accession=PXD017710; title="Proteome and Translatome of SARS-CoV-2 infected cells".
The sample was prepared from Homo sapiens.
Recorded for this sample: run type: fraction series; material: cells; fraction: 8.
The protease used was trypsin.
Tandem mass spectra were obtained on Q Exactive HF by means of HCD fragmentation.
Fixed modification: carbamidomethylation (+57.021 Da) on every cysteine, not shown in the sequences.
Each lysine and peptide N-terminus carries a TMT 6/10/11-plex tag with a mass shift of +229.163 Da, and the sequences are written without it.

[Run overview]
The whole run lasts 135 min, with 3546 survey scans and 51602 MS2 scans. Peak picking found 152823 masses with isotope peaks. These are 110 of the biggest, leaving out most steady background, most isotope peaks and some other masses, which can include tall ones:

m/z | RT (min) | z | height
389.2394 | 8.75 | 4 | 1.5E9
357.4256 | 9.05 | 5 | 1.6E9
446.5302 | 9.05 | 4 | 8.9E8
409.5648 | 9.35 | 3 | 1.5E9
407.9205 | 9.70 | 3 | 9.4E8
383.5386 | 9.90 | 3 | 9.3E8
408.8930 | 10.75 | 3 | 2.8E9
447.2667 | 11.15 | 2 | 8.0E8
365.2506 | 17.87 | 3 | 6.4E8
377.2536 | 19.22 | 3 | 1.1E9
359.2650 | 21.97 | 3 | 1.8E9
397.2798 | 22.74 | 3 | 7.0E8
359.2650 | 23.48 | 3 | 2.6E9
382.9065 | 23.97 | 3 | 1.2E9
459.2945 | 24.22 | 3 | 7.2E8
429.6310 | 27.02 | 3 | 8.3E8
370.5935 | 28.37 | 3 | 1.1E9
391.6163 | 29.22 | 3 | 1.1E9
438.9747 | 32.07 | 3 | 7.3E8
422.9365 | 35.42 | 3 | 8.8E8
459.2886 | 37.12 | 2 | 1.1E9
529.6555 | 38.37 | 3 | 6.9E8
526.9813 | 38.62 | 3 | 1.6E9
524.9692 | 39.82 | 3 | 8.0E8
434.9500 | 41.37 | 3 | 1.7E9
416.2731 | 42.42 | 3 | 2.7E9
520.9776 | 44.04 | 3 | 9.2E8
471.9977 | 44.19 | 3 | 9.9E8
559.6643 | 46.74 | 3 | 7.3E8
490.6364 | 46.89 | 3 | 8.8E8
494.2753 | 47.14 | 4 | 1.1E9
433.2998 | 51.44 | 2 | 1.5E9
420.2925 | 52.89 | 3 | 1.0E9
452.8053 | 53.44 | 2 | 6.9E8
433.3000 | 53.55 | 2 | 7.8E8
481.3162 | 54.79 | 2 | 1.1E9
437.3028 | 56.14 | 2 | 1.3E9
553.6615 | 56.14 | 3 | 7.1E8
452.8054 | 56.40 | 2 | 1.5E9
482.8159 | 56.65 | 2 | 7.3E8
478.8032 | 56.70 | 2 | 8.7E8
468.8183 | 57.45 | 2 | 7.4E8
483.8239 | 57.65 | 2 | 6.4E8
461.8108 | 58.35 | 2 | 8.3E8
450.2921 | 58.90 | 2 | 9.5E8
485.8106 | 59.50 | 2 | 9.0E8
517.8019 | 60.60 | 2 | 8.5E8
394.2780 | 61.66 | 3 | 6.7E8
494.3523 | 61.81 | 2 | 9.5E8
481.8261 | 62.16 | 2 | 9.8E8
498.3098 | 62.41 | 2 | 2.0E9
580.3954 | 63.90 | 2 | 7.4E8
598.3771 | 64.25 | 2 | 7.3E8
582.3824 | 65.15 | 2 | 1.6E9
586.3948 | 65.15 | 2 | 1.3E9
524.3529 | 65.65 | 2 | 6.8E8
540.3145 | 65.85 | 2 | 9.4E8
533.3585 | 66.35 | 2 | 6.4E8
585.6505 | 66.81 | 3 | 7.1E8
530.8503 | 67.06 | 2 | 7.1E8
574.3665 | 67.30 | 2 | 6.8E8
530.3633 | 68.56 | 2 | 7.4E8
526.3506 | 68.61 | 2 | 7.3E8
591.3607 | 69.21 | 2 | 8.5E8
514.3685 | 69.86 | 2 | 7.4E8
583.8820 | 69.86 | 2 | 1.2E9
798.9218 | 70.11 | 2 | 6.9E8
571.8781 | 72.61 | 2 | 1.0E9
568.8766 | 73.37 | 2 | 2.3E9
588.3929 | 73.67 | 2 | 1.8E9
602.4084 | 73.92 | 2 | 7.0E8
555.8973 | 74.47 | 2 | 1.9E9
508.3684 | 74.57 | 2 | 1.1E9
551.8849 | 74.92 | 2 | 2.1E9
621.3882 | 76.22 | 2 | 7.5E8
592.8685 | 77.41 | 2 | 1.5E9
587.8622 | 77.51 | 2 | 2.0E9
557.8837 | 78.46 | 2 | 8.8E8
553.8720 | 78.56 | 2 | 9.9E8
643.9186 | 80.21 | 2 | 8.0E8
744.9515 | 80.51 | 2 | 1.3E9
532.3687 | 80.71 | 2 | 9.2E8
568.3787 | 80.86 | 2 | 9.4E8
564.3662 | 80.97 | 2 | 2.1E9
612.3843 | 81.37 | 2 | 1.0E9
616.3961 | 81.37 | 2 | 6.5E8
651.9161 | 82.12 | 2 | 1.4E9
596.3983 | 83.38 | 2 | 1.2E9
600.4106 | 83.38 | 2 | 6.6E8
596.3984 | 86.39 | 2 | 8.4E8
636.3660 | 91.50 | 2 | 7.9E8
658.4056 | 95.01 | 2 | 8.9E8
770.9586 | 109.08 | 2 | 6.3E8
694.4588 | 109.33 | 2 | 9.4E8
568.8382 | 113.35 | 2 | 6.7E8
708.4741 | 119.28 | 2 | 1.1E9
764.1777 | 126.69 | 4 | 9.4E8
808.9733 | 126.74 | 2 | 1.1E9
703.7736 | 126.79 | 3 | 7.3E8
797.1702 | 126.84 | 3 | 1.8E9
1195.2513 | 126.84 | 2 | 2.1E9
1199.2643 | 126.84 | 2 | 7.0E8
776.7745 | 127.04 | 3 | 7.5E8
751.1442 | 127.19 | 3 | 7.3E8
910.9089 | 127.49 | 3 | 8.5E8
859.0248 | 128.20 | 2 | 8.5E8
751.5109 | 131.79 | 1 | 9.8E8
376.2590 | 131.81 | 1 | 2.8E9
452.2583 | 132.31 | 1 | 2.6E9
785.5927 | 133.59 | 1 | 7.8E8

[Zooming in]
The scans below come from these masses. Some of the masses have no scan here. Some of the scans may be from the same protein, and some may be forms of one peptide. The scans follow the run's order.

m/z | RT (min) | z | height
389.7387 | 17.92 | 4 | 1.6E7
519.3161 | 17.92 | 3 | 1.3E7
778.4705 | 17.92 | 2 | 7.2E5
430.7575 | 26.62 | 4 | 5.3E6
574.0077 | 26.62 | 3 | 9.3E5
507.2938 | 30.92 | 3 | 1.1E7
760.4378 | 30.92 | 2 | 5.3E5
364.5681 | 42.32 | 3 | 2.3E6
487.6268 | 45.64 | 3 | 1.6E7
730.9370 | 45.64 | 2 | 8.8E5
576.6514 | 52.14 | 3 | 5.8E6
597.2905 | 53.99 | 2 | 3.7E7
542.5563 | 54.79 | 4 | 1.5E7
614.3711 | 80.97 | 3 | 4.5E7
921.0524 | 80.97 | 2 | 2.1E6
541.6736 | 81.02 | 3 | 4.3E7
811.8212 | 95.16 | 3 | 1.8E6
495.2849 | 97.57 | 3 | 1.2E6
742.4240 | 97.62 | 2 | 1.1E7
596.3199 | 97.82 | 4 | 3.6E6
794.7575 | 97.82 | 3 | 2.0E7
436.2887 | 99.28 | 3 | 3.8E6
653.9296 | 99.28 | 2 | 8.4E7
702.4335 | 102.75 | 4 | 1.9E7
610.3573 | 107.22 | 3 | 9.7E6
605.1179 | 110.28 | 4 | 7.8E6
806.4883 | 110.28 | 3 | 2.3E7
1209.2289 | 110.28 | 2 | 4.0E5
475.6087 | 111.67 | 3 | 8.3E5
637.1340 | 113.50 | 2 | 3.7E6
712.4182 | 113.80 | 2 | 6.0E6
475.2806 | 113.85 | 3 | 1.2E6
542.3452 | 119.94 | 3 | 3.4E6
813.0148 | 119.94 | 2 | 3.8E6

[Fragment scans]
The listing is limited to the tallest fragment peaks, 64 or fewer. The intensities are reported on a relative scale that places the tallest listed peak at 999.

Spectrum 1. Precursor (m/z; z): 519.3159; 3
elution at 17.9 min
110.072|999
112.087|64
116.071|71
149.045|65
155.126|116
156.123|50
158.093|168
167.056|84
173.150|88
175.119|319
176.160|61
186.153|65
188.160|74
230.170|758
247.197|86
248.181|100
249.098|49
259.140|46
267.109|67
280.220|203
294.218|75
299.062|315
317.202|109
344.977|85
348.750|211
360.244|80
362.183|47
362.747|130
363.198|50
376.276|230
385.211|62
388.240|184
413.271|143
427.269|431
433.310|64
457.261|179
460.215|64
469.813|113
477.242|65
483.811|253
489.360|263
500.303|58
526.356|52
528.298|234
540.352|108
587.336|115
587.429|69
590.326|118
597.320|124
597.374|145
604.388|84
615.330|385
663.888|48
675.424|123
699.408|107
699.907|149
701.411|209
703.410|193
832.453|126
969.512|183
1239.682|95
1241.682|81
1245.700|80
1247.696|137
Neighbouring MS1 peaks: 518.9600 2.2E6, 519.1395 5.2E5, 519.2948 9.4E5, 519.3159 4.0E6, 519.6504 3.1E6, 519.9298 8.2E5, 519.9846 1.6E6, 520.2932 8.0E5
Proposed peptide: KHELLNSTR (99%)
Protein: General transcription factor II-I (GTF2I, P78347)
Matched peaks: 110.072 -> H immonium, 230.170 -> tag ion, 427.269 -> b3++, 175.119 -> y1+, 483.811 -> b4++, 703.410 -> y6+, 969.512 -> y8+, 158.093 -> y1-NH3+, 597.374 -> b6++, 362.747 -> b2++, 832.453 -> y7+, 590.326 -> y5+, 540.352 -> b5++, 294.218 -> b1++, 587.429 -> b1+, 477.242 -> y4+, 460.215 -> y4-NH3+, 112.087 -> R-NH3 immonium, 363.198 -> y3+, 259.140 -> y2-NH3+

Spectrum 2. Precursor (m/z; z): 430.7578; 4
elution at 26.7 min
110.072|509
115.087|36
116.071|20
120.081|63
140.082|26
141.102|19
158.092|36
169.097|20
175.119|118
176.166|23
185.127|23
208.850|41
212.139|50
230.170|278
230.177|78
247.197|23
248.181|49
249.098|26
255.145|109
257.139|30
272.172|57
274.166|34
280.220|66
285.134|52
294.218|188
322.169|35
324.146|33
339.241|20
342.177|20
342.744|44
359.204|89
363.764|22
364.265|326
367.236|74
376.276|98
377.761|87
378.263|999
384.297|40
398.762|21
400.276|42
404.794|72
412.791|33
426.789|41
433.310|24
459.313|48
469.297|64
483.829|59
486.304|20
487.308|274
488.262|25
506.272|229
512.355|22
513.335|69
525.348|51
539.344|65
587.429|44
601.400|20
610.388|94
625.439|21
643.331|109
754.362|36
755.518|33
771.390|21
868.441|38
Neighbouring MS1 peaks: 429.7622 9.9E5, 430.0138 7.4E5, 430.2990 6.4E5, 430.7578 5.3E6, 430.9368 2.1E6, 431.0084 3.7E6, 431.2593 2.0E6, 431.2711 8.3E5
Proposed peptide: KPAPPQHFSPR (99%)
Protein: Ubiquitin carboxyl-terminal hydrolase 36 (USP36, Q9P275)
Matched peaks: 378.263 -> b3++, 110.072 -> H immonium, 230.170 -> tag ion, 506.272 -> y4+, 294.218 -> b1++, 175.119 -> y1+, 255.145 -> y2-NH3+, 643.331 -> y5+, 359.204 -> y3+, 539.344 -> b6++, 120.081 -> F immonium, 272.172 -> y2+, 285.134 -> int(HF), 342.744 -> b2++, 587.429 -> b1+, 426.789 -> b4++, 868.441 -> y7+, 754.362 -> y6-NH3+, 158.092 -> y1-NH3+, 322.169 -> y5++, 755.518 -> b3+, 257.139 -> int(HF-CO), 488.262 -> y4-H2O+, 771.390 -> y6+, 342.177 -> y3-NH3+, 169.097 -> int(PA), 141.102 -> int(PA-CO)

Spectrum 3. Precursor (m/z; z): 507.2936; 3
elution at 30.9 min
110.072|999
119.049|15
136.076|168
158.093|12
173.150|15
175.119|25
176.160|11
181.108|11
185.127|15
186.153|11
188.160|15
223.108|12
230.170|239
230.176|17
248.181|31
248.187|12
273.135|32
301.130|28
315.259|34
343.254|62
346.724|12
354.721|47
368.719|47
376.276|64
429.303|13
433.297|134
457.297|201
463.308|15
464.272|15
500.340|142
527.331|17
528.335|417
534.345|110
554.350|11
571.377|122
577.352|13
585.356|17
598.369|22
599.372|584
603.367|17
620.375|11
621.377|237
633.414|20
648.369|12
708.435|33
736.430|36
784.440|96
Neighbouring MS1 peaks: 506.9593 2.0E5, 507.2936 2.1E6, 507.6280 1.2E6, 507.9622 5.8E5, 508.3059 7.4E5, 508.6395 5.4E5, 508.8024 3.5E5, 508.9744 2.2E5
Proposed peptide: LNAAHYSTGK (99%)
Protein: RING-type E3 ubiquitin-protein ligase PPIL2 (PPIL2, Q13356)
Matched peaks: 110.072 -> H immonium, 599.372 -> b4+, 528.335 -> b3+, 230.170 -> tag ion, 621.377 -> y4+, 457.297 -> b2+, 136.076 -> Y immonium, 500.340 -> a3+, 433.297 -> y2+, 571.377 -> a4+, 534.345 -> y3+, 784.440 -> y5+, 376.276 -> y1+, 343.254 -> b1+, 368.719 -> b5++, 736.430 -> b5+, 315.259 -> a1+, 708.435 -> a5+, 273.135 -> int(HY-CO), 301.130 -> int(HY), 603.367 -> y4-H2O+, 429.303 -> a2+

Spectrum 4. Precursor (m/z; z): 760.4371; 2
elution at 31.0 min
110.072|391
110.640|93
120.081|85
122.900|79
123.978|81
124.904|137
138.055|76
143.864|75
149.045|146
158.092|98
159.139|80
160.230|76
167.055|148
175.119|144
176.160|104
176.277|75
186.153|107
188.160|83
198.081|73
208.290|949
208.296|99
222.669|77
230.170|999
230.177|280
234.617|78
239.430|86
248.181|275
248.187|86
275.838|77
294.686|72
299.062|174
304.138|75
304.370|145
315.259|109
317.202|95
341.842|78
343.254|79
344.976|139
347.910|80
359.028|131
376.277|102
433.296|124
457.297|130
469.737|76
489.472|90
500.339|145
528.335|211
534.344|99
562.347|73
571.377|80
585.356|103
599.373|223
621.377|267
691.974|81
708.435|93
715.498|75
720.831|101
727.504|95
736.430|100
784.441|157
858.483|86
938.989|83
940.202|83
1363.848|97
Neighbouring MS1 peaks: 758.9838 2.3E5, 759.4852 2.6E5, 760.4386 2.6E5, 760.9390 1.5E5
Same neutral mass as scan 3, at another charge and at about the same time. Shared peaks include scan 3's b3+, b4+, b5+, y1+, y2+, y3+, y4+ and y5+.
Proposed peptide: LNAAHYSTGK (99%)
Protein: RING-type E3 ubiquitin-protein ligase PPIL2 (PPIL2, Q13356)
Matched peaks: 230.170 -> tag ion, 110.072 -> H immonium, 621.377 -> y4+, 599.373 -> b4+, 528.335 -> b3+, 784.441 -> y5+, 500.339 -> a3+, 457.297 -> b2+, 433.296 -> y2+, 315.259 -> a1+, 376.277 -> y1+, 736.430 -> b5+, 534.344 -> y3+, 708.435 -> a5+, 571.377 -> a4+, 343.254 -> b1+

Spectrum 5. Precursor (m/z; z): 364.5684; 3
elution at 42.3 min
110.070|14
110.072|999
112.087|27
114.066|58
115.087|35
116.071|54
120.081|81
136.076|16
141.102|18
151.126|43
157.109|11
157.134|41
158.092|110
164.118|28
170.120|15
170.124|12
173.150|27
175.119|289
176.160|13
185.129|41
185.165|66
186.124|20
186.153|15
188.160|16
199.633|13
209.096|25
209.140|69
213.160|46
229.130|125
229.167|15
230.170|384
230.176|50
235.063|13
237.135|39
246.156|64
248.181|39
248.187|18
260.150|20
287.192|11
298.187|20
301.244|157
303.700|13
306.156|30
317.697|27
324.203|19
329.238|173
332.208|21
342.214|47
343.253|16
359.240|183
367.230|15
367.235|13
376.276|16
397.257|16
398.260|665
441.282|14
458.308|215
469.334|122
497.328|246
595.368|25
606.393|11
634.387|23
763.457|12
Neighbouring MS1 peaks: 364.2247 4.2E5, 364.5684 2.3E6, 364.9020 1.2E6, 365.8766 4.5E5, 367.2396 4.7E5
Proposed peptide: GLPHLGLR (80%)
Protein: Putative uncharacterized protein encoded by LINC00472 (LINC00472, Q9H8W2), if the peptide is right
Matched peaks: 110.072 -> H immonium, 230.170 -> tag ion, 175.119 -> y1+, 497.328 -> b3+, 458.308 -> y4+, 469.334 -> a3+, 158.092 -> y1-NH3+, 317.697 -> b4++, 112.087 -> R-NH3 immonium, 595.368 -> y5+, 634.387 -> b4+, 298.187 -> y5++, 441.282 -> y4-NH3+, 606.393 -> a4+, 287.192 -> b1+, 157.109 -> y1-H2O+

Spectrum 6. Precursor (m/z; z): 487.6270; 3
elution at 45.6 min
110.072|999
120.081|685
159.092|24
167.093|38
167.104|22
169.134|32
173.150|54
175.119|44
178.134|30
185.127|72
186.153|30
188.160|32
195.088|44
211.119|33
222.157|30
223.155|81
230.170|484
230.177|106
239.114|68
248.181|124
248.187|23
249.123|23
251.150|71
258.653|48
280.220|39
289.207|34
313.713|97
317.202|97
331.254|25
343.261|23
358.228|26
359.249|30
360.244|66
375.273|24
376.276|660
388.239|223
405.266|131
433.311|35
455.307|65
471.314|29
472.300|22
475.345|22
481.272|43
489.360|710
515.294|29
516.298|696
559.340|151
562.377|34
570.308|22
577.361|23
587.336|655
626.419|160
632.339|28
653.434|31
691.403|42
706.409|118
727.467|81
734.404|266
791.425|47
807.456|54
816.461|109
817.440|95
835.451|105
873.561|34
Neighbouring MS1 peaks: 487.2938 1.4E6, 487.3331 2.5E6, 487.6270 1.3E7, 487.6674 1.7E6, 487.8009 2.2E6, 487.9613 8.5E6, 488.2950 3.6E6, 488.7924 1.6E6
Proposed peptide: SAQAFTHLK (99%)
Protein: Nuclear RNA export factor 1 (NXF1, Q9UBU9)
Matched peaks: 110.072 -> H immonium, 489.360 -> y2+, 516.298 -> b3+, 120.081 -> F immonium, 376.276 -> y1+, 587.336 -> b4+, 230.170 -> tag ion, 734.404 -> b5+, 388.239 -> b2+, 626.419 -> y3+, 559.340 -> a4+, 706.409 -> a5+, 835.451 -> b6+, 317.202 -> b1+, 313.713 -> y3++, 817.440 -> b6-H2O+, 223.155 -> int(HL-CO), 727.467 -> y4+, 251.150 -> int(HL), 239.114 -> int(TH), 360.244 -> a2+, 807.456 -> a6+, 289.207 -> a1+, 211.119 -> int(TH-CO), 359.249 -> y1-NH3+, 249.123 -> int(FT), 570.308 -> b4-NH3+

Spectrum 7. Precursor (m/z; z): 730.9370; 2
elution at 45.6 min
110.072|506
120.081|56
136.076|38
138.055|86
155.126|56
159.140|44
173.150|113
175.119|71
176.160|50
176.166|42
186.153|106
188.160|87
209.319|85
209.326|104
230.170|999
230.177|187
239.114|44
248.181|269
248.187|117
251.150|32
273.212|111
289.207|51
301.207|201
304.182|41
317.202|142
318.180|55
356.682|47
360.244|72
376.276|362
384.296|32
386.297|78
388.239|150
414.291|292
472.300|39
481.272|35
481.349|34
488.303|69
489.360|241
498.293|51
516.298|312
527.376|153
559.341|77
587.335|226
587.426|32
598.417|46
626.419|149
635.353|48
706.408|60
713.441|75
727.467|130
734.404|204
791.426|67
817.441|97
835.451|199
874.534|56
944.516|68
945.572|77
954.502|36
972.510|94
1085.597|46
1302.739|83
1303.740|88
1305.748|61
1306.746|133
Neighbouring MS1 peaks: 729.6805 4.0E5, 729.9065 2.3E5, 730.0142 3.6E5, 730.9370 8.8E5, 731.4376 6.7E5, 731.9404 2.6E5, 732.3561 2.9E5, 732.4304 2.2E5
The same neutral mass as scan 6, at another charge and at about the same time. Recurring here: scan 6's b3+, b4+, b5+, b6+, y1+, y2+, y3+ and y4+.
Proposed peptide: SAQAFTHLK (99%)
Protein: Nuclear RNA export factor 1 (NXF1, Q9UBU9)
Matched peaks: 230.170 -> tag ion, 110.072 -> H immonium, 376.276 -> y1+, 516.298 -> b3+, 489.360 -> y2+, 587.335 -> b4+, 734.404 -> b5+, 835.451 -> b6+, 388.239 -> b2+, 626.419 -> y3+, 317.202 -> b1+, 727.467 -> y4+, 817.441 -> b6-H2O+, 972.510 -> b7+, 559.341 -> a4+, 945.572 -> y6+, 360.244 -> a2+, 488.303 -> a3+, 944.516 -> a7+, 706.408 -> a5+, 120.081 -> F immonium, 874.534 -> y5+, 498.293 -> b3-H2O+, 289.207 -> a1+, 1085.597 -> b8+, 239.114 -> int(TH), 954.502 -> b7-H2O+, 251.150 -> int(HL)

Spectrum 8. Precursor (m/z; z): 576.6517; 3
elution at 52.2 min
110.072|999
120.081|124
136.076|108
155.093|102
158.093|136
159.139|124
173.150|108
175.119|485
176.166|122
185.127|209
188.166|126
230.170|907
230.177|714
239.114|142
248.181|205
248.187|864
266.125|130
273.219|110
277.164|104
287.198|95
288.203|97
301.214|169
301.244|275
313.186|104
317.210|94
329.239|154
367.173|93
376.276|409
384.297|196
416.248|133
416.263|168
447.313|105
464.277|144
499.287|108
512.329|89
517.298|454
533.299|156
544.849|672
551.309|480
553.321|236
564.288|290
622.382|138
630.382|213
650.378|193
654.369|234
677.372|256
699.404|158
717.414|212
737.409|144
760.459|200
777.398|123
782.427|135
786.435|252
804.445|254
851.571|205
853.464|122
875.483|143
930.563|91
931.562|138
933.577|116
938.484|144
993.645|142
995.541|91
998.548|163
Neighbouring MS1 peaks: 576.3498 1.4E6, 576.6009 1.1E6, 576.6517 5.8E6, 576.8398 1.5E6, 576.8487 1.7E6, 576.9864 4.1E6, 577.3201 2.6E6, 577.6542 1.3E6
Proposed peptide: WTLSSAAQTHQLR (99%)
Protein: GEM-interacting protein (GMIP, Q9P107)
Matched peaks: 110.072 -> H immonium, 230.170 -> tag ion, 175.119 -> y1+, 517.298 -> b2+, 804.445 -> b5+, 786.435 -> b5-H2O+, 553.321 -> y4+, 654.369 -> y5+, 630.382 -> b3+, 717.414 -> b4+, 416.263 -> y3+, 699.404 -> b4-H2O+, 875.483 -> b6+, 158.093 -> y1-NH3+, 782.427 -> y6+, 416.248 -> b1+, 853.464 -> y7+, 499.287 -> b2-H2O+, 277.164 -> y4++, 288.203 -> y2+, 367.173 -> int(QTH)

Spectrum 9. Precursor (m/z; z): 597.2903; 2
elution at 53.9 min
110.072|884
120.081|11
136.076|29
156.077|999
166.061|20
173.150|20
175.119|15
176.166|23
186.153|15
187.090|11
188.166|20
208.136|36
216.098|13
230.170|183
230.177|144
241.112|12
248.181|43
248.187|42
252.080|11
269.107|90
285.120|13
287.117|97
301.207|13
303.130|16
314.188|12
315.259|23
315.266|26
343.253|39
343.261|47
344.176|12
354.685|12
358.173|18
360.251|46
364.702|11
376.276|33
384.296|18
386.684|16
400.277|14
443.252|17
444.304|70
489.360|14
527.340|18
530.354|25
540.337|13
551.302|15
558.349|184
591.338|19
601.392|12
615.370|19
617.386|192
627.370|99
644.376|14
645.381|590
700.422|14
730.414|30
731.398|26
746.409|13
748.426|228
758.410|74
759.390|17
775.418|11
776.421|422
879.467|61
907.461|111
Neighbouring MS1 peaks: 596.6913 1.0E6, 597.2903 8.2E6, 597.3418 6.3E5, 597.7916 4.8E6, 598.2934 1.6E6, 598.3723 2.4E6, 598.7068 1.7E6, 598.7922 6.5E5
Proposed peptide: LTNSMMMH (99%)
Protein: Small ribosomal subunit protein uS7 (RPS5, P46782)
Matched peaks: 156.077 -> y1+, 110.072 -> H immonium, 645.381 -> b4+, 776.421 -> b5+, 748.426 -> a5+, 617.386 -> a4+, 558.349 -> b3+, 230.170 -> tag ion, 907.461 -> b6+, 627.370 -> b4-H2O+, 287.117 -> y2+, 269.107 -> y2-H2O+, 758.410 -> b5-H2O+, 444.304 -> b2+, 879.467 -> a6+, 343.253 -> b1+, 530.354 -> a3+, 315.259 -> a1+, 759.390 -> b5-NH3+, 303.130 -> int(TNS), 285.120 -> int(TNS-H2O), 216.098 -> int(TN), 540.337 -> b3-H2O+

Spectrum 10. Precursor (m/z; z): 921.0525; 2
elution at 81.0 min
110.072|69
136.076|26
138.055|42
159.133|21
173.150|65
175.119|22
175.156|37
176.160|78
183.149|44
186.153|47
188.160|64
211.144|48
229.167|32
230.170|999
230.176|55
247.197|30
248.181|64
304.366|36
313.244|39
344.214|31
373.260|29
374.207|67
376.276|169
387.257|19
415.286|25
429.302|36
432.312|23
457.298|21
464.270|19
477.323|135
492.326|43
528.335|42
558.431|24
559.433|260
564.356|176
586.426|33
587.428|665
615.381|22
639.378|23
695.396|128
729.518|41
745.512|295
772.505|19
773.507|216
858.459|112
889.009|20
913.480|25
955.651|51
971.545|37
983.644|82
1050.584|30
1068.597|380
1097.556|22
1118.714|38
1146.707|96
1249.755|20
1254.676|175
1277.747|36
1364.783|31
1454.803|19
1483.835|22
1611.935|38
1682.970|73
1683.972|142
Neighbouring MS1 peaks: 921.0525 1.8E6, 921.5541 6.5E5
Proposed peptide: KWPLYMSTK (99%)
Protein: Isocitrate dehydrogenase [NADP], mitochondrial (IDH2, P48735)
Matched peaks: 230.170 -> tag ion, 587.428 -> b1+, 1068.597 -> y7+, 745.512 -> a2+, 559.433 -> a1+, 773.507 -> b2+, 564.356 -> y3+, 1254.676 -> y8+, 376.276 -> y1+, 477.323 -> y2+, 695.396 -> y4+, 858.459 -> y5+, 1146.707 -> b5+, 983.644 -> b4+, 374.207 -> int(PLY), 955.651 -> a4+, 211.144 -> int(PL), 183.149 -> int(PL-CO), 492.326 -> b4++, 1118.714 -> a5+, 971.545 -> y6+, 1277.747 -> b6+, 1364.783 -> b7+, 1050.584 -> y7-H2O+, 136.076 -> Y immonium, 639.378 -> b6++, 1249.755 -> a6+

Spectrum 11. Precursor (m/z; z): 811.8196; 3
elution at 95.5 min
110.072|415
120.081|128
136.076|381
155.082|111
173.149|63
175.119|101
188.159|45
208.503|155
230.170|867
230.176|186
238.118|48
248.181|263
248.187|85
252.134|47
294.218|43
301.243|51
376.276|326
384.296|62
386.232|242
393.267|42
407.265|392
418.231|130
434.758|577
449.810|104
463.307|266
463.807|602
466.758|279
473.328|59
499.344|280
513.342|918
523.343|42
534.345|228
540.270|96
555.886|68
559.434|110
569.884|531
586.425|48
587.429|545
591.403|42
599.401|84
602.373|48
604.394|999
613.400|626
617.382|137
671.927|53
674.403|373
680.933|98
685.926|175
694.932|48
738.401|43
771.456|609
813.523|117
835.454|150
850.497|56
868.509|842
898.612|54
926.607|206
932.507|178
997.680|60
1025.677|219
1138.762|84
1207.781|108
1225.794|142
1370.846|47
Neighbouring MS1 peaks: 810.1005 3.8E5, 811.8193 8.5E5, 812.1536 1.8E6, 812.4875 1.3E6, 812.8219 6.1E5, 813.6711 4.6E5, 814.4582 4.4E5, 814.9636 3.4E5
Proposed peptide: KPELVISYLPPGM[Oxidation]ASK (99%)
Protein: General transcription factor II-I (GTF2I, P78347)
Matched peaks: 604.394 -> b7-H2O++, 513.342 -> b5++, 230.170 -> tag ion, 868.509 -> y7-CH4SO+, 613.400 -> b7++, 771.456 -> y6-CH4SO+, 463.807 -> b4++, 434.758 -> y7-CH4SO++, 587.429 -> b1+, 569.884 -> b6++, 407.265 -> b3++, 136.076 -> Y immonium, 674.403 -> y5-CH4SO+, 376.276 -> y1+, 466.758 -> y7++, 463.307 -> y2+, 386.232 -> y6-CH4SO++, 534.345 -> y3+, 1025.677 -> b5+, 926.607 -> b4+, 932.507 -> y7+, 685.926 -> b8-H2O++, 835.454 -> y6+, 1225.794 -> b7+, 617.382 -> y4-CH4SO+, 418.231 -> y6++, 813.523 -> b3+, 155.082 -> int(PG), 559.434 -> a1+, 1207.781 -> b7-H2O+, 1138.762 -> b6+, 997.680 -> a5+, 898.612 -> a4+, 694.932 -> b8++, 252.134 -> int(PPG), 1370.846 -> b8-H2O+, 738.401 -> y5+, 294.218 -> b1++

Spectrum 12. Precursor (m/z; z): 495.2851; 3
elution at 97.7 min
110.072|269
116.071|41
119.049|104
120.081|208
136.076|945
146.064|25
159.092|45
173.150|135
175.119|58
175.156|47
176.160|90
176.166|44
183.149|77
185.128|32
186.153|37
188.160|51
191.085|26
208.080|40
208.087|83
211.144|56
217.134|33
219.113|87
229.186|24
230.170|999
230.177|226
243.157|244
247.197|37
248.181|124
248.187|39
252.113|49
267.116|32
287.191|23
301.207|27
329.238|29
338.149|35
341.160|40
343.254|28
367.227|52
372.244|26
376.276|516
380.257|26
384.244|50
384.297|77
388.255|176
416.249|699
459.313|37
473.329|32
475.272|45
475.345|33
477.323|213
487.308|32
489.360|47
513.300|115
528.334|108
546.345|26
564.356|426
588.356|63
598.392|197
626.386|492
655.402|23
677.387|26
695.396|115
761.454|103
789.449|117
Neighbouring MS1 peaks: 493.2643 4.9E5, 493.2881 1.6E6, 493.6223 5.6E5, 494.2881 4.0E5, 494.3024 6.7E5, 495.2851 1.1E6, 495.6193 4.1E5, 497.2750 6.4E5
Relative to scan 10, this peptide measures about 357.26 Da lighter. Shared peaks include that scan's y1+, y2+, y3+ and y4+. Moved by the same mass: scan 10's b2+ to 416.249 (b1+ here), b4+ to 626.386 (b3+ here), b5+ to 789.449 (b4+ here).
Proposed peptide: WPLYMSTK (99%)
Protein: Isocitrate dehydrogenase [NADP], mitochondrial (IDH2, P48735)
Matched peaks: 230.170 -> tag ion, 136.076 -> Y immonium, 416.249 -> b1+, 376.276 -> y1+, 626.386 -> b3+, 564.356 -> y3+, 477.323 -> y2+, 598.392 -> a3+, 388.255 -> a1+, 789.449 -> b4+, 513.300 -> b2+, 695.396 -> y4+, 761.454 -> a4+, 183.149 -> int(PL-CO), 211.144 -> int(PL), 159.092 -> W immonium, 459.313 -> y2-H2O+, 677.387 -> y4-H2O+, 546.345 -> y3-H2O+

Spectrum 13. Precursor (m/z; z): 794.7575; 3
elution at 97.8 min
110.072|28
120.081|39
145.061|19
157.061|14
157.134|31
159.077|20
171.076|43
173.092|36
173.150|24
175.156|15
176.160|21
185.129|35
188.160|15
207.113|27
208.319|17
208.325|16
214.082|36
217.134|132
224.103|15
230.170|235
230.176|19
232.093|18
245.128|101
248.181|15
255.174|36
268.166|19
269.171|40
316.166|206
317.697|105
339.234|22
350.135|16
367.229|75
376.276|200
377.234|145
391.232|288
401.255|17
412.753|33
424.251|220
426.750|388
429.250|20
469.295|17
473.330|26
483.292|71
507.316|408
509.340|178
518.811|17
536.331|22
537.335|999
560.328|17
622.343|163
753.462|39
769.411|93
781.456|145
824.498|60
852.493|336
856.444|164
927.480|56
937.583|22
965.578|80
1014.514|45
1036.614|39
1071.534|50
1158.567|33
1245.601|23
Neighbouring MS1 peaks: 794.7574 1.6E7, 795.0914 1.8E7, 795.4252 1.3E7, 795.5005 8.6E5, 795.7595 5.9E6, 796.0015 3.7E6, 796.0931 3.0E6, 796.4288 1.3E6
Proposed peptide: HGIPFALATSSGSASFDMK (99%)
Protein: Pseudouridine-5'-phosphatase (PUDP, Q08623)
Matched peaks: 537.335 -> b3+, 507.316 -> y2+, 426.750 -> b6++, 852.493 -> b6+, 391.232 -> b5++, 230.170 -> tag ion, 424.251 -> b2+, 316.166 -> int(PFA), 376.276 -> y1+, 509.340 -> a3+, 856.444 -> y5+, 622.343 -> y3+, 781.456 -> b5+, 217.134 -> int(PF-CO), 317.697 -> b4++, 245.128 -> int(PF), 769.411 -> y4+, 965.578 -> b7+, 367.229 -> b1+, 483.292 -> b7++, 824.498 -> a6+, 927.480 -> y6+, 1071.534 -> y8+, 1014.514 -> y7+, 269.171 -> b3++, 120.081 -> F immonium, 753.462 -> a5+, 1036.614 -> b8+, 173.092 -> int(AT), 214.082 -> int(SSG-H2O), 185.129 -> int(AL), 1158.567 -> y9+, 157.134 -> int(AL-CO), 110.072 -> H immonium, 1245.601 -> y10+, 937.583 -> a7+, 339.234 -> a1+, 159.077 -> int(SA), 429.250 -> int(IPFA), 268.166 -> int(GIP), 145.061 -> int(SG), 232.093 -> int(SSG), 518.811 -> b8++, 560.328 -> b9-H2O++, 350.135 -> int(SFD)

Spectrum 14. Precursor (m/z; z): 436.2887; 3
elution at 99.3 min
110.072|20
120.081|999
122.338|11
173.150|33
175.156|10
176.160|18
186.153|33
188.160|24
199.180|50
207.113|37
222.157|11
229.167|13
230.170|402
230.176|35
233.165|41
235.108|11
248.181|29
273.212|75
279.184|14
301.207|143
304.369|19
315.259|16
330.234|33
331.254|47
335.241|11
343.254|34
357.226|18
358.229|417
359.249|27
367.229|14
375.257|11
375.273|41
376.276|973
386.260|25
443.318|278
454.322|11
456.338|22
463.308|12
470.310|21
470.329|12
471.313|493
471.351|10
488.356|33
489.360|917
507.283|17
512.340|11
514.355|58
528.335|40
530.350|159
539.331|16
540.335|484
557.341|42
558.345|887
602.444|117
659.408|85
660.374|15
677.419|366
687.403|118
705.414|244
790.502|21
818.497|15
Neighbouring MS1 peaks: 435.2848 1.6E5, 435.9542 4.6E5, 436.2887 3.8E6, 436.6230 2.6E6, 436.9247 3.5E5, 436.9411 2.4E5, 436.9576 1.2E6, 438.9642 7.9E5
Proposed peptide: AGISFIIK (99%)
Protein: General transcription factor II-I (GTF2I, P78347)
Matched peaks: 120.081 -> F immonium, 376.276 -> y1+, 489.360 -> y2+, 558.345 -> b4+, 471.313 -> b3+, 540.335 -> b4-H2O+, 358.229 -> b2+, 230.170 -> tag ion, 677.419 -> a5+, 443.318 -> a3+, 705.414 -> b5+, 530.350 -> a4+, 301.207 -> b1+, 687.403 -> b5-H2O+, 602.444 -> y3+, 273.212 -> a1+, 207.113 -> int(SF-CO), 330.234 -> a2+, 359.249 -> y1-NH3+, 790.502 -> a6+, 818.497 -> b6+, 235.108 -> int(SF), 375.257 -> y4++, 471.351 -> y2-H2O+

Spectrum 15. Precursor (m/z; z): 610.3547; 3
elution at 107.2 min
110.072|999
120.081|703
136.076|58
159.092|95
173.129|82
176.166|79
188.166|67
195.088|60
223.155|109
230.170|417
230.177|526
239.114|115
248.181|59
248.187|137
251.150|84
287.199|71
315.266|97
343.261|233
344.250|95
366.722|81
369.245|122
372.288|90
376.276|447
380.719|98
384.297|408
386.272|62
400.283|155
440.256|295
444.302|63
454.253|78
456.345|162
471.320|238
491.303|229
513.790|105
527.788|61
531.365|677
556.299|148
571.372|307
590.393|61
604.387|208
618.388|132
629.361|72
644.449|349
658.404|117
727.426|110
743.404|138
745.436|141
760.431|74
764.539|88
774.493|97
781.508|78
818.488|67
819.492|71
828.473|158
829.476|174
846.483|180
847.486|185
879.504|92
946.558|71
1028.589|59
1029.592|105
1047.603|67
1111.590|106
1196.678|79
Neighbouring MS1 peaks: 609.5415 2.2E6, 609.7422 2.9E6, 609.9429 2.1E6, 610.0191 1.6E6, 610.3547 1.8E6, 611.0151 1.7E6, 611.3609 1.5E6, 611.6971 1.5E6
Proposed peptide: RPYNFFGILDK as its M+1 isotope (99%)
Protein: Transmembrane protein 62 (TMEM62, Q0P6H9)
Matched peaks: 120.081 -> F immonium, 376.276 -> y1+, 230.170 -> tag ion, 491.303 -> y2+, 604.387 -> y3+, 556.299 -> b7++, 743.404 -> b4-NH3+, 618.388 -> a3+, 1111.590 -> b7+, 380.719 -> b4++, 774.493 -> y5+, 454.253 -> b5++, 760.431 -> b4+, 629.361 -> b3-NH3+, 386.272 -> b1+, 527.788 -> b6++, 136.076 -> Y immonium

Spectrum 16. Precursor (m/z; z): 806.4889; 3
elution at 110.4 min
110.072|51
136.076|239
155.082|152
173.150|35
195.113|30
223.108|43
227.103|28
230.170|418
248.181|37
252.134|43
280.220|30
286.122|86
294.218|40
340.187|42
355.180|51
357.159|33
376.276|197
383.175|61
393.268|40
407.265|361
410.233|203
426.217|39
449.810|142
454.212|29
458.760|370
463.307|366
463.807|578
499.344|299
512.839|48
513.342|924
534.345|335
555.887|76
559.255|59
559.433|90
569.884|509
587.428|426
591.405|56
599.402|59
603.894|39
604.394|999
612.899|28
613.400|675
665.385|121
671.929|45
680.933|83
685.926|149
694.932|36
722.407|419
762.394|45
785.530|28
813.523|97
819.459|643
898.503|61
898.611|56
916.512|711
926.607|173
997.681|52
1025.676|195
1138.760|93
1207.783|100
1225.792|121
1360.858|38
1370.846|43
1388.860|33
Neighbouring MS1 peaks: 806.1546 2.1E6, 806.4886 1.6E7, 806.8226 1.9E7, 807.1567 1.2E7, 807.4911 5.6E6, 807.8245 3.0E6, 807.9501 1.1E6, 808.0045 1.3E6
Relative to scan 11, the neutral mass is about 15.99 Da lighter. The peaks in common include scan 11's b6+, b6++, b7+, b7++, b8++, y1+, y2+ and y3+. Moved by the same mass, divided by the ion's charge: scan 11's y5+ to 722.407, y6+ to 819.459, y6++ to 410.233, y7+ to 916.512, y7++ to 458.760.
Proposed peptide: KPELVISYLPPGMASK (99%)
Protein: General transcription factor II-I (GTF2I, P78347)
Matched peaks: 604.394 -> b7-H2O++, 513.342 -> b5++, 916.512 -> y7+, 613.400 -> b7++, 819.459 -> y6+, 463.807 -> b4++, 569.884 -> b6++, 587.428 -> b1+, 722.407 -> y5+, 230.170 -> tag ion, 458.760 -> y7++, 463.307 -> y2+, 407.265 -> b3++, 534.345 -> y3+, 136.076 -> Y immonium, 410.233 -> y6++, 376.276 -> y1+, 1025.676 -> b5+, 926.607 -> b4+, 155.082 -> int(PG), 685.926 -> b8-H2O++, 1225.792 -> b7+, 665.385 -> y4+, 1207.783 -> b7-H2O+, 813.523 -> b3+, 1138.760 -> b6+, 559.433 -> a1+, 286.122 -> int(PGM), 383.175 -> int(PPGM), 898.503 -> y7-H2O+, 898.611 -> a4+, 997.681 -> a5+, 1370.846 -> b8-H2O+, 252.134 -> int(PPG), 340.187 -> int(PEL), 294.218 -> b1++, 1360.858 -> a8+, 694.932 -> b8++, 1388.860 -> b8+, 357.159 -> int(PGMA), 195.113 -> int(PP), 454.212 -> int(PPGMA), 785.530 -> a3+, 227.103 -> int(PE)

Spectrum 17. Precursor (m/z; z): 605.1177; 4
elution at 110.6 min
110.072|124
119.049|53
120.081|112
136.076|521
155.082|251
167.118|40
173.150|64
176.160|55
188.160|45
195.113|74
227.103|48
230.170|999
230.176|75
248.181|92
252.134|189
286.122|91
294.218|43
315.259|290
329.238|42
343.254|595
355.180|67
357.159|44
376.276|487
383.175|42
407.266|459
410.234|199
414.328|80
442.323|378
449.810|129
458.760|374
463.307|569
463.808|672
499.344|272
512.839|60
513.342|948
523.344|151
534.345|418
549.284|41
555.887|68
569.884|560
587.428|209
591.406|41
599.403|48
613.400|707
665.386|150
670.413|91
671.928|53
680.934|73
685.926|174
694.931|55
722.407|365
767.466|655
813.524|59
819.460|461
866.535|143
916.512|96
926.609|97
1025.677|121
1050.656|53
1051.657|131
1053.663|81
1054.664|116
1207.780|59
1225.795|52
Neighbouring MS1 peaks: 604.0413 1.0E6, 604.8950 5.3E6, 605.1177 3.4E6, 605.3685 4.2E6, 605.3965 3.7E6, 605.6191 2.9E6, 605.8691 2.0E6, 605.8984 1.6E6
The same neutral mass as scan 16, in a different charge state and at about the same time. The peaks in common include scan 16's y2+, y3+, y4+, y5+, y6+, y6++, y7+ and y7++.
Proposed peptide: KPELVISYLPPGMASK (99%)
Protein: General transcription factor II-I (GTF2I, P78347)
Matched peaks: 230.170 -> tag ion, 513.342 -> b5++, 613.400 -> b7++, 463.808 -> b4++, 463.307 -> y2+, 569.884 -> b6++, 136.076 -> Y immonium, 376.276 -> y1+, 819.460 -> y6+, 407.266 -> b3++, 534.345 -> y3+, 458.760 -> y7++, 722.407 -> y5+, 155.082 -> int(PG), 587.428 -> b1+, 410.234 -> y6++, 252.134 -> int(PPG), 685.926 -> b8-H2O++, 665.386 -> y4+, 1025.677 -> b5+, 926.609 -> b4+, 916.512 -> y7+, 286.122 -> int(PGM), 195.113 -> int(PP), 1207.780 -> b7-H2O+, 813.524 -> b3+, 694.931 -> b8++, 1225.795 -> b7+, 227.103 -> int(PE), 357.159 -> int(PGMA), 294.218 -> b1++, 383.175 -> int(PPGM), 167.118 -> int(PP-CO)

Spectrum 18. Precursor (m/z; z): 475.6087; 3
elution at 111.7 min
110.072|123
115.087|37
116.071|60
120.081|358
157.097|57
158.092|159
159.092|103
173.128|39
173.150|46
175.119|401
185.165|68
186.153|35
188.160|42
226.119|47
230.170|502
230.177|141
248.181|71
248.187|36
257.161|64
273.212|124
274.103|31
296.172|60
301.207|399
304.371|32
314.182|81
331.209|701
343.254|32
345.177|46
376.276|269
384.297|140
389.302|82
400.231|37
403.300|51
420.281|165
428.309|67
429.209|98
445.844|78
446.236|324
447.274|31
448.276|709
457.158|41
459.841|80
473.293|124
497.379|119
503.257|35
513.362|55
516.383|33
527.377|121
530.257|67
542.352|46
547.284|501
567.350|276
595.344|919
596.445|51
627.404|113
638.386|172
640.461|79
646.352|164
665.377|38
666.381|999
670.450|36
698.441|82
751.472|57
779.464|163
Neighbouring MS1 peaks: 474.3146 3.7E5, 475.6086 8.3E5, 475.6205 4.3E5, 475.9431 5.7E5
Proposed peptide: AFFALVTN[Deamidated]GVR (99%)
Protein: 5'-AMP-activated protein kinase subunit gamma-1 (PRKAG1, P54619)
Matched peaks: 666.381 -> b4+, 595.344 -> b3+, 448.276 -> b2+, 331.209 -> y3+, 230.170 -> tag ion, 547.284 -> y5+, 175.119 -> y1+, 301.207 -> b1+, 120.081 -> F immonium, 446.236 -> y4+, 567.350 -> a3+, 638.386 -> a4+, 420.281 -> a2+, 646.352 -> y6+, 779.464 -> b5+, 158.092 -> y1-NH3+, 273.212 -> a1+, 429.209 -> y4-NH3+, 314.182 -> y3-NH3+, 530.257 -> y5-NH3+, 257.161 -> y2-NH3+, 157.097 -> int(GV), 751.472 -> a5+, 274.103 -> int(TN[Deamidated]G)

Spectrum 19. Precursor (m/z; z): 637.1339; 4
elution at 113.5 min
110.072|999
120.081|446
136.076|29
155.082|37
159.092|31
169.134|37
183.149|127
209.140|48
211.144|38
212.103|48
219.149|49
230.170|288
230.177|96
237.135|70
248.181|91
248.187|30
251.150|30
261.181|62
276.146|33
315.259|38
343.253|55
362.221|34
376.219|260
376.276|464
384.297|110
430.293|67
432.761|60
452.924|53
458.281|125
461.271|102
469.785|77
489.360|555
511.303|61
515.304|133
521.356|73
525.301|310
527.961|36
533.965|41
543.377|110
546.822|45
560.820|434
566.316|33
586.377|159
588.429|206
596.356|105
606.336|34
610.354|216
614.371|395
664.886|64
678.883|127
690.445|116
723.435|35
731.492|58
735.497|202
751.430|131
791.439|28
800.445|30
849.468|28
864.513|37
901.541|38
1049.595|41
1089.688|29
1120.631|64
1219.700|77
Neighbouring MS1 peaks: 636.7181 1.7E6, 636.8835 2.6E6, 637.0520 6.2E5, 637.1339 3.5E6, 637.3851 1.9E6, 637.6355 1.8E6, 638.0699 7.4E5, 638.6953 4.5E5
Proposed peptide: IDGVHLGQAVHVSGPIFVLK as its M+1 isotope (99%)
Protein: Transmembrane protein 62 (TMEM62, Q0P6H9)
Matched peaks: 110.072 -> H immonium, 489.360 -> y2+, 376.276 -> y1+, 120.081 -> F immonium, 560.820 -> b9++, 614.371 -> b4+, 525.301 -> b8++, 230.170 -> tag ion, 376.219 -> b5++, 610.354 -> b10++, 588.429 -> y3+, 735.497 -> y4+, 586.377 -> a4+, 515.304 -> b3+, 751.430 -> b5+, 183.149 -> int(PI-CO), 678.883 -> b11++, 458.281 -> b2+, 596.356 -> b4-H2O+, 461.271 -> b7++, 1219.700 -> b10+, 237.135 -> int(VH), 1120.631 -> b9+, 432.761 -> b6++, 343.253 -> b1+, 452.924 -> b11+++, 209.140 -> int(VH-CO), 533.965 -> b14+++, 1049.595 -> b8+, 211.144 -> int(PI), 315.259 -> a1+, 155.082 -> int(GP), 864.513 -> b6+, 723.435 -> a5+, 566.316 -> b15+++, 800.445 -> b14++, 251.150 -> int(HL), 1089.688 -> y8+, 791.439 -> b14-H2O++

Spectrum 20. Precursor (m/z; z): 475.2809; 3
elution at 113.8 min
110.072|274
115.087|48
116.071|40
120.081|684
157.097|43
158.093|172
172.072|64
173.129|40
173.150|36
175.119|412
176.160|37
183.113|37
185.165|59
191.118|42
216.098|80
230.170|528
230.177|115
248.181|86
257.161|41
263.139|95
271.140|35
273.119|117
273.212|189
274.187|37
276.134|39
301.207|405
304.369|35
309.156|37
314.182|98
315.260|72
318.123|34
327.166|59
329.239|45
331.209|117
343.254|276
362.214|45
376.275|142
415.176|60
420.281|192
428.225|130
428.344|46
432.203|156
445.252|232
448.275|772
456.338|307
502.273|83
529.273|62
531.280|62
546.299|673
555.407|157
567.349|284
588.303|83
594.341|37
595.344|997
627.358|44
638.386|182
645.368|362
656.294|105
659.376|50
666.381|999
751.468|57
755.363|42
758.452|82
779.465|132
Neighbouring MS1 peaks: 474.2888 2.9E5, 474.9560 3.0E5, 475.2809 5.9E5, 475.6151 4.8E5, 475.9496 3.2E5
Against scan 18, the neutral mass is about 0.98 Da lighter. Recurring here: scan 18's b1+, b2+, b3+, b4+, b5+, y1+ and y3+. Moved by the same mass: scan 18's y4+ to 445.252, y5+ to 546.299, y6+ to 645.368.
Proposed peptide: AFFALVTNGVR (99%)
Protein: 5'-AMP-activated protein kinase subunit gamma-1 (PRKAG1, P54619)
Matched peaks: 666.381 -> b4+, 595.344 -> b3+, 448.275 -> b2+, 120.081 -> F immonium, 546.299 -> y5+, 230.170 -> tag ion, 175.119 -> y1+, 301.207 -> b1+, 645.368 -> y6+, 567.349 -> a3+, 445.252 -> y4+, 420.281 -> a2+, 273.212 -> a1+, 638.386 -> a4+, 158.093 -> y1-NH3+, 779.465 -> b5+, 428.225 -> y4-NH3+, 331.209 -> y3+, 273.119 -> int(TNG), 314.182 -> y3-NH3+, 758.452 -> y7+, 216.098 -> int(TN), 172.072 -> int(NG), 529.273 -> y5-NH3+, 751.468 -> a5+, 627.358 -> y6-H2O+, 157.097 -> int(GV), 257.161 -> y2-NH3+, 274.187 -> y2+, 271.140 -> int(NGV)

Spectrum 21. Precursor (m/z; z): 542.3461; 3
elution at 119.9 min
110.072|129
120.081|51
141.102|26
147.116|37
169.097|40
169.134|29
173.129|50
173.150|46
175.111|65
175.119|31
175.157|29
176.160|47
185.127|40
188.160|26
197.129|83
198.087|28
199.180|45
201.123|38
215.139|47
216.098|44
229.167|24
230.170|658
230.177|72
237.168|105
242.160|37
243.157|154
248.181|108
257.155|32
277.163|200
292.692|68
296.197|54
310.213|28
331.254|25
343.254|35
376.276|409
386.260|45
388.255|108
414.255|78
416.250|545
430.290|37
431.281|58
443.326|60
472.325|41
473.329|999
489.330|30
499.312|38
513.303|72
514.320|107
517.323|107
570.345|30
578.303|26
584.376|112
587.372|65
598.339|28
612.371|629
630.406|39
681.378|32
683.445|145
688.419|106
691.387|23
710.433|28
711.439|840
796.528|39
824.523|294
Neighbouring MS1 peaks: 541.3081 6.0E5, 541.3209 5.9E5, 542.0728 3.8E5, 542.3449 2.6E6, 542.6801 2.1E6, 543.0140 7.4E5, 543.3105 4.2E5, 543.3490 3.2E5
Proposed peptide: WPVVLITNPK (99%)
Protein: Transmembrane protein 62 (TMEM62, Q0P6H9)
Matched peaks: 473.329 -> y2+, 711.439 -> b4+, 230.170 -> tag ion, 612.371 -> b3+, 416.250 -> b1+, 376.276 -> y1+, 824.523 -> b5+, 683.445 -> a4+, 584.376 -> a3+, 388.255 -> a1+, 688.419 -> y4+, 237.168 -> y2++, 197.129 -> int(PV), 513.303 -> b2+, 587.372 -> y3+, 296.197 -> int(PVV), 215.139 -> int(IT), 216.098 -> int(TN), 796.528 -> a5+, 570.345 -> y3-NH3+, 169.134 -> int(PV-CO), 198.087 -> int(TN-H2O)

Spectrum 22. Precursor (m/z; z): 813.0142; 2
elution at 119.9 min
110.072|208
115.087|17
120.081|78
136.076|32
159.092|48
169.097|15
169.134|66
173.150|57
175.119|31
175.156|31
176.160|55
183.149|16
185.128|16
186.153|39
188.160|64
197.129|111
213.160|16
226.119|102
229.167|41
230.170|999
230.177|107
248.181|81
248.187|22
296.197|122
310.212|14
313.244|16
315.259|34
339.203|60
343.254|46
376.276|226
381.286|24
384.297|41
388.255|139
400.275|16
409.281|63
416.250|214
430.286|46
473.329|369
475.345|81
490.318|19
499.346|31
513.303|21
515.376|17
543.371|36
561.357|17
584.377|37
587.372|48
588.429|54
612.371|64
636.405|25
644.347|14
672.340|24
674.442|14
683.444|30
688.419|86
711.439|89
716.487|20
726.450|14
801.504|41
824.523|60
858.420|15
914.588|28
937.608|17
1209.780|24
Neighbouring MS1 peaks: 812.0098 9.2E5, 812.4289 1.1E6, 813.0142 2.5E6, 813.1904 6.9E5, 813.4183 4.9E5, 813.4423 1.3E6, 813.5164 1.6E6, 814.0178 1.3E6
The same neutral mass as scan 21, at another charge and at about the same time. Shared peaks include that scan's b2+, b3+, b4+, b5+, y1+, y2+, y3+ and y4+.
Proposed peptide: WPVVLITNPK (99%)
Protein: Transmembrane protein 62 (TMEM62, Q0P6H9)
Matched peaks: 230.170 -> tag ion, 473.329 -> y2+, 376.276 -> y1+, 416.250 -> b1+, 388.255 -> a1+, 296.197 -> int(PVV), 711.439 -> b4+, 688.419 -> y4+, 612.371 -> b3+, 409.281 -> int(PVVL), 824.523 -> b5+, 159.092 -> W immonium, 587.372 -> y3+, 801.504 -> y5+, 584.377 -> a3+, 683.444 -> a4+, 914.588 -> y6+, 1209.780 -> y9+, 513.303 -> b2+, 937.608 -> b6+

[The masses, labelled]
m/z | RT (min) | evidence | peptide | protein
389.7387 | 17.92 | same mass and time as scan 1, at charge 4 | KHELLNSTR | GTF2I
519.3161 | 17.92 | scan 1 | KHELLNSTR | GTF2I
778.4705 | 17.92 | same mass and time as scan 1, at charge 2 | KHELLNSTR | GTF2I
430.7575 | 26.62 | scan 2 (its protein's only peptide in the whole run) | KPAPPQHFSPR | USP36 (rests on one peptide)
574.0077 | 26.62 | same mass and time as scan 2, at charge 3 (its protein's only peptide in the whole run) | KPAPPQHFSPR | USP36 (rests on one peptide)
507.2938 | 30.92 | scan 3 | LNAAHYSTGK | PPIL2
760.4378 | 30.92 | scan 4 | LNAAHYSTGK | PPIL2
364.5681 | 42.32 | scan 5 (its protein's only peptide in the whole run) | GLPHLGLR (uncertain) | LINC00472, if the peptide is right (rests on one peptide)
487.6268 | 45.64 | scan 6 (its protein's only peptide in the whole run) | SAQAFTHLK | NXF1 (rests on one peptide)
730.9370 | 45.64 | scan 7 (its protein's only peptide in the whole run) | SAQAFTHLK | NXF1 (rests on one peptide)
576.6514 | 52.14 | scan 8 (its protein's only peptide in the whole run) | WTLSSAAQTHQLR | GMIP (rests on one peptide)
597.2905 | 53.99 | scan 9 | LTNSMMMH | RPS5
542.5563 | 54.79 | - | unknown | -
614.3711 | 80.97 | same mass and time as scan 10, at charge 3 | KWPLYMSTK | IDH2
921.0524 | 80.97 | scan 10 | KWPLYMSTK | IDH2
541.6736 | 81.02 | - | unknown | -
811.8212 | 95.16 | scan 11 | KPELVISYLPPGM[Oxidation]ASK | GTF2I
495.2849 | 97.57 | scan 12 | WPLYMSTK | IDH2
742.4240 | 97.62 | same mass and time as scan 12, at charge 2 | WPLYMSTK | IDH2
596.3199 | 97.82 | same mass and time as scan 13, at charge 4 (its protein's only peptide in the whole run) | HGIPFALATSSGSASFDMK | PUDP (rests on one peptide)
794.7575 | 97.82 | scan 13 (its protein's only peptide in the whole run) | HGIPFALATSSGSASFDMK | PUDP (rests on one peptide)
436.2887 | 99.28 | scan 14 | AGISFIIK | GTF2I
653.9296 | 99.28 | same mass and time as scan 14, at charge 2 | AGISFIIK | GTF2I
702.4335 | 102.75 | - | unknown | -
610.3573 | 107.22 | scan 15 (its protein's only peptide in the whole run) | RPYNFFGILDK as its M+1 isotope | TMEM62 (rests on one peptide)
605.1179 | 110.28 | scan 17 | KPELVISYLPPGMASK | GTF2I
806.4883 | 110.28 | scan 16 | KPELVISYLPPGMASK | GTF2I
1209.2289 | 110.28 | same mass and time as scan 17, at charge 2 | KPELVISYLPPGMASK | GTF2I
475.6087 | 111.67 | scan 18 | AFFALVTN[Deamidated]GVR | PRKAG1
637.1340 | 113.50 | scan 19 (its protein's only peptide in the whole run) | IDGVHLGQAVHVSGPIFVLK as its M+1 isotope | TMEM62 (rests on one peptide)
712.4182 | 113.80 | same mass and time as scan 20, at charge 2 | AFFALVTNGVR | PRKAG1
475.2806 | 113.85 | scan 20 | AFFALVTNGVR | PRKAG1
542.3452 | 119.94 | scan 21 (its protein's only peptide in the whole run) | WPVVLITNPK | TMEM62 (rests on one peptide)
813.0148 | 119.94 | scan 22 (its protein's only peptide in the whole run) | WPVVLITNPK | TMEM62 (rests on one peptide)

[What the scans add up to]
- Scans 1, 11, 14, 16 and 17: 3 peptides of General transcription factor II-I (GTF2I, P78347). These scans cover residues 178-185, 435-443 and 645-660 of its 998 residues.
- Scans 10 and 12: 2 peptides of Isocitrate dehydrogenase [NADP], mitochondrial (IDH2, P48735). These scans cover residues 243-251 of its 452 residues.
- Scans 15, 19, 21 and 22: 3 peptides of Transmembrane protein 62 (TMEM62, Q0P6H9). These scans cover residues 196-206, 310-319 and 357-376 of its 643 residues.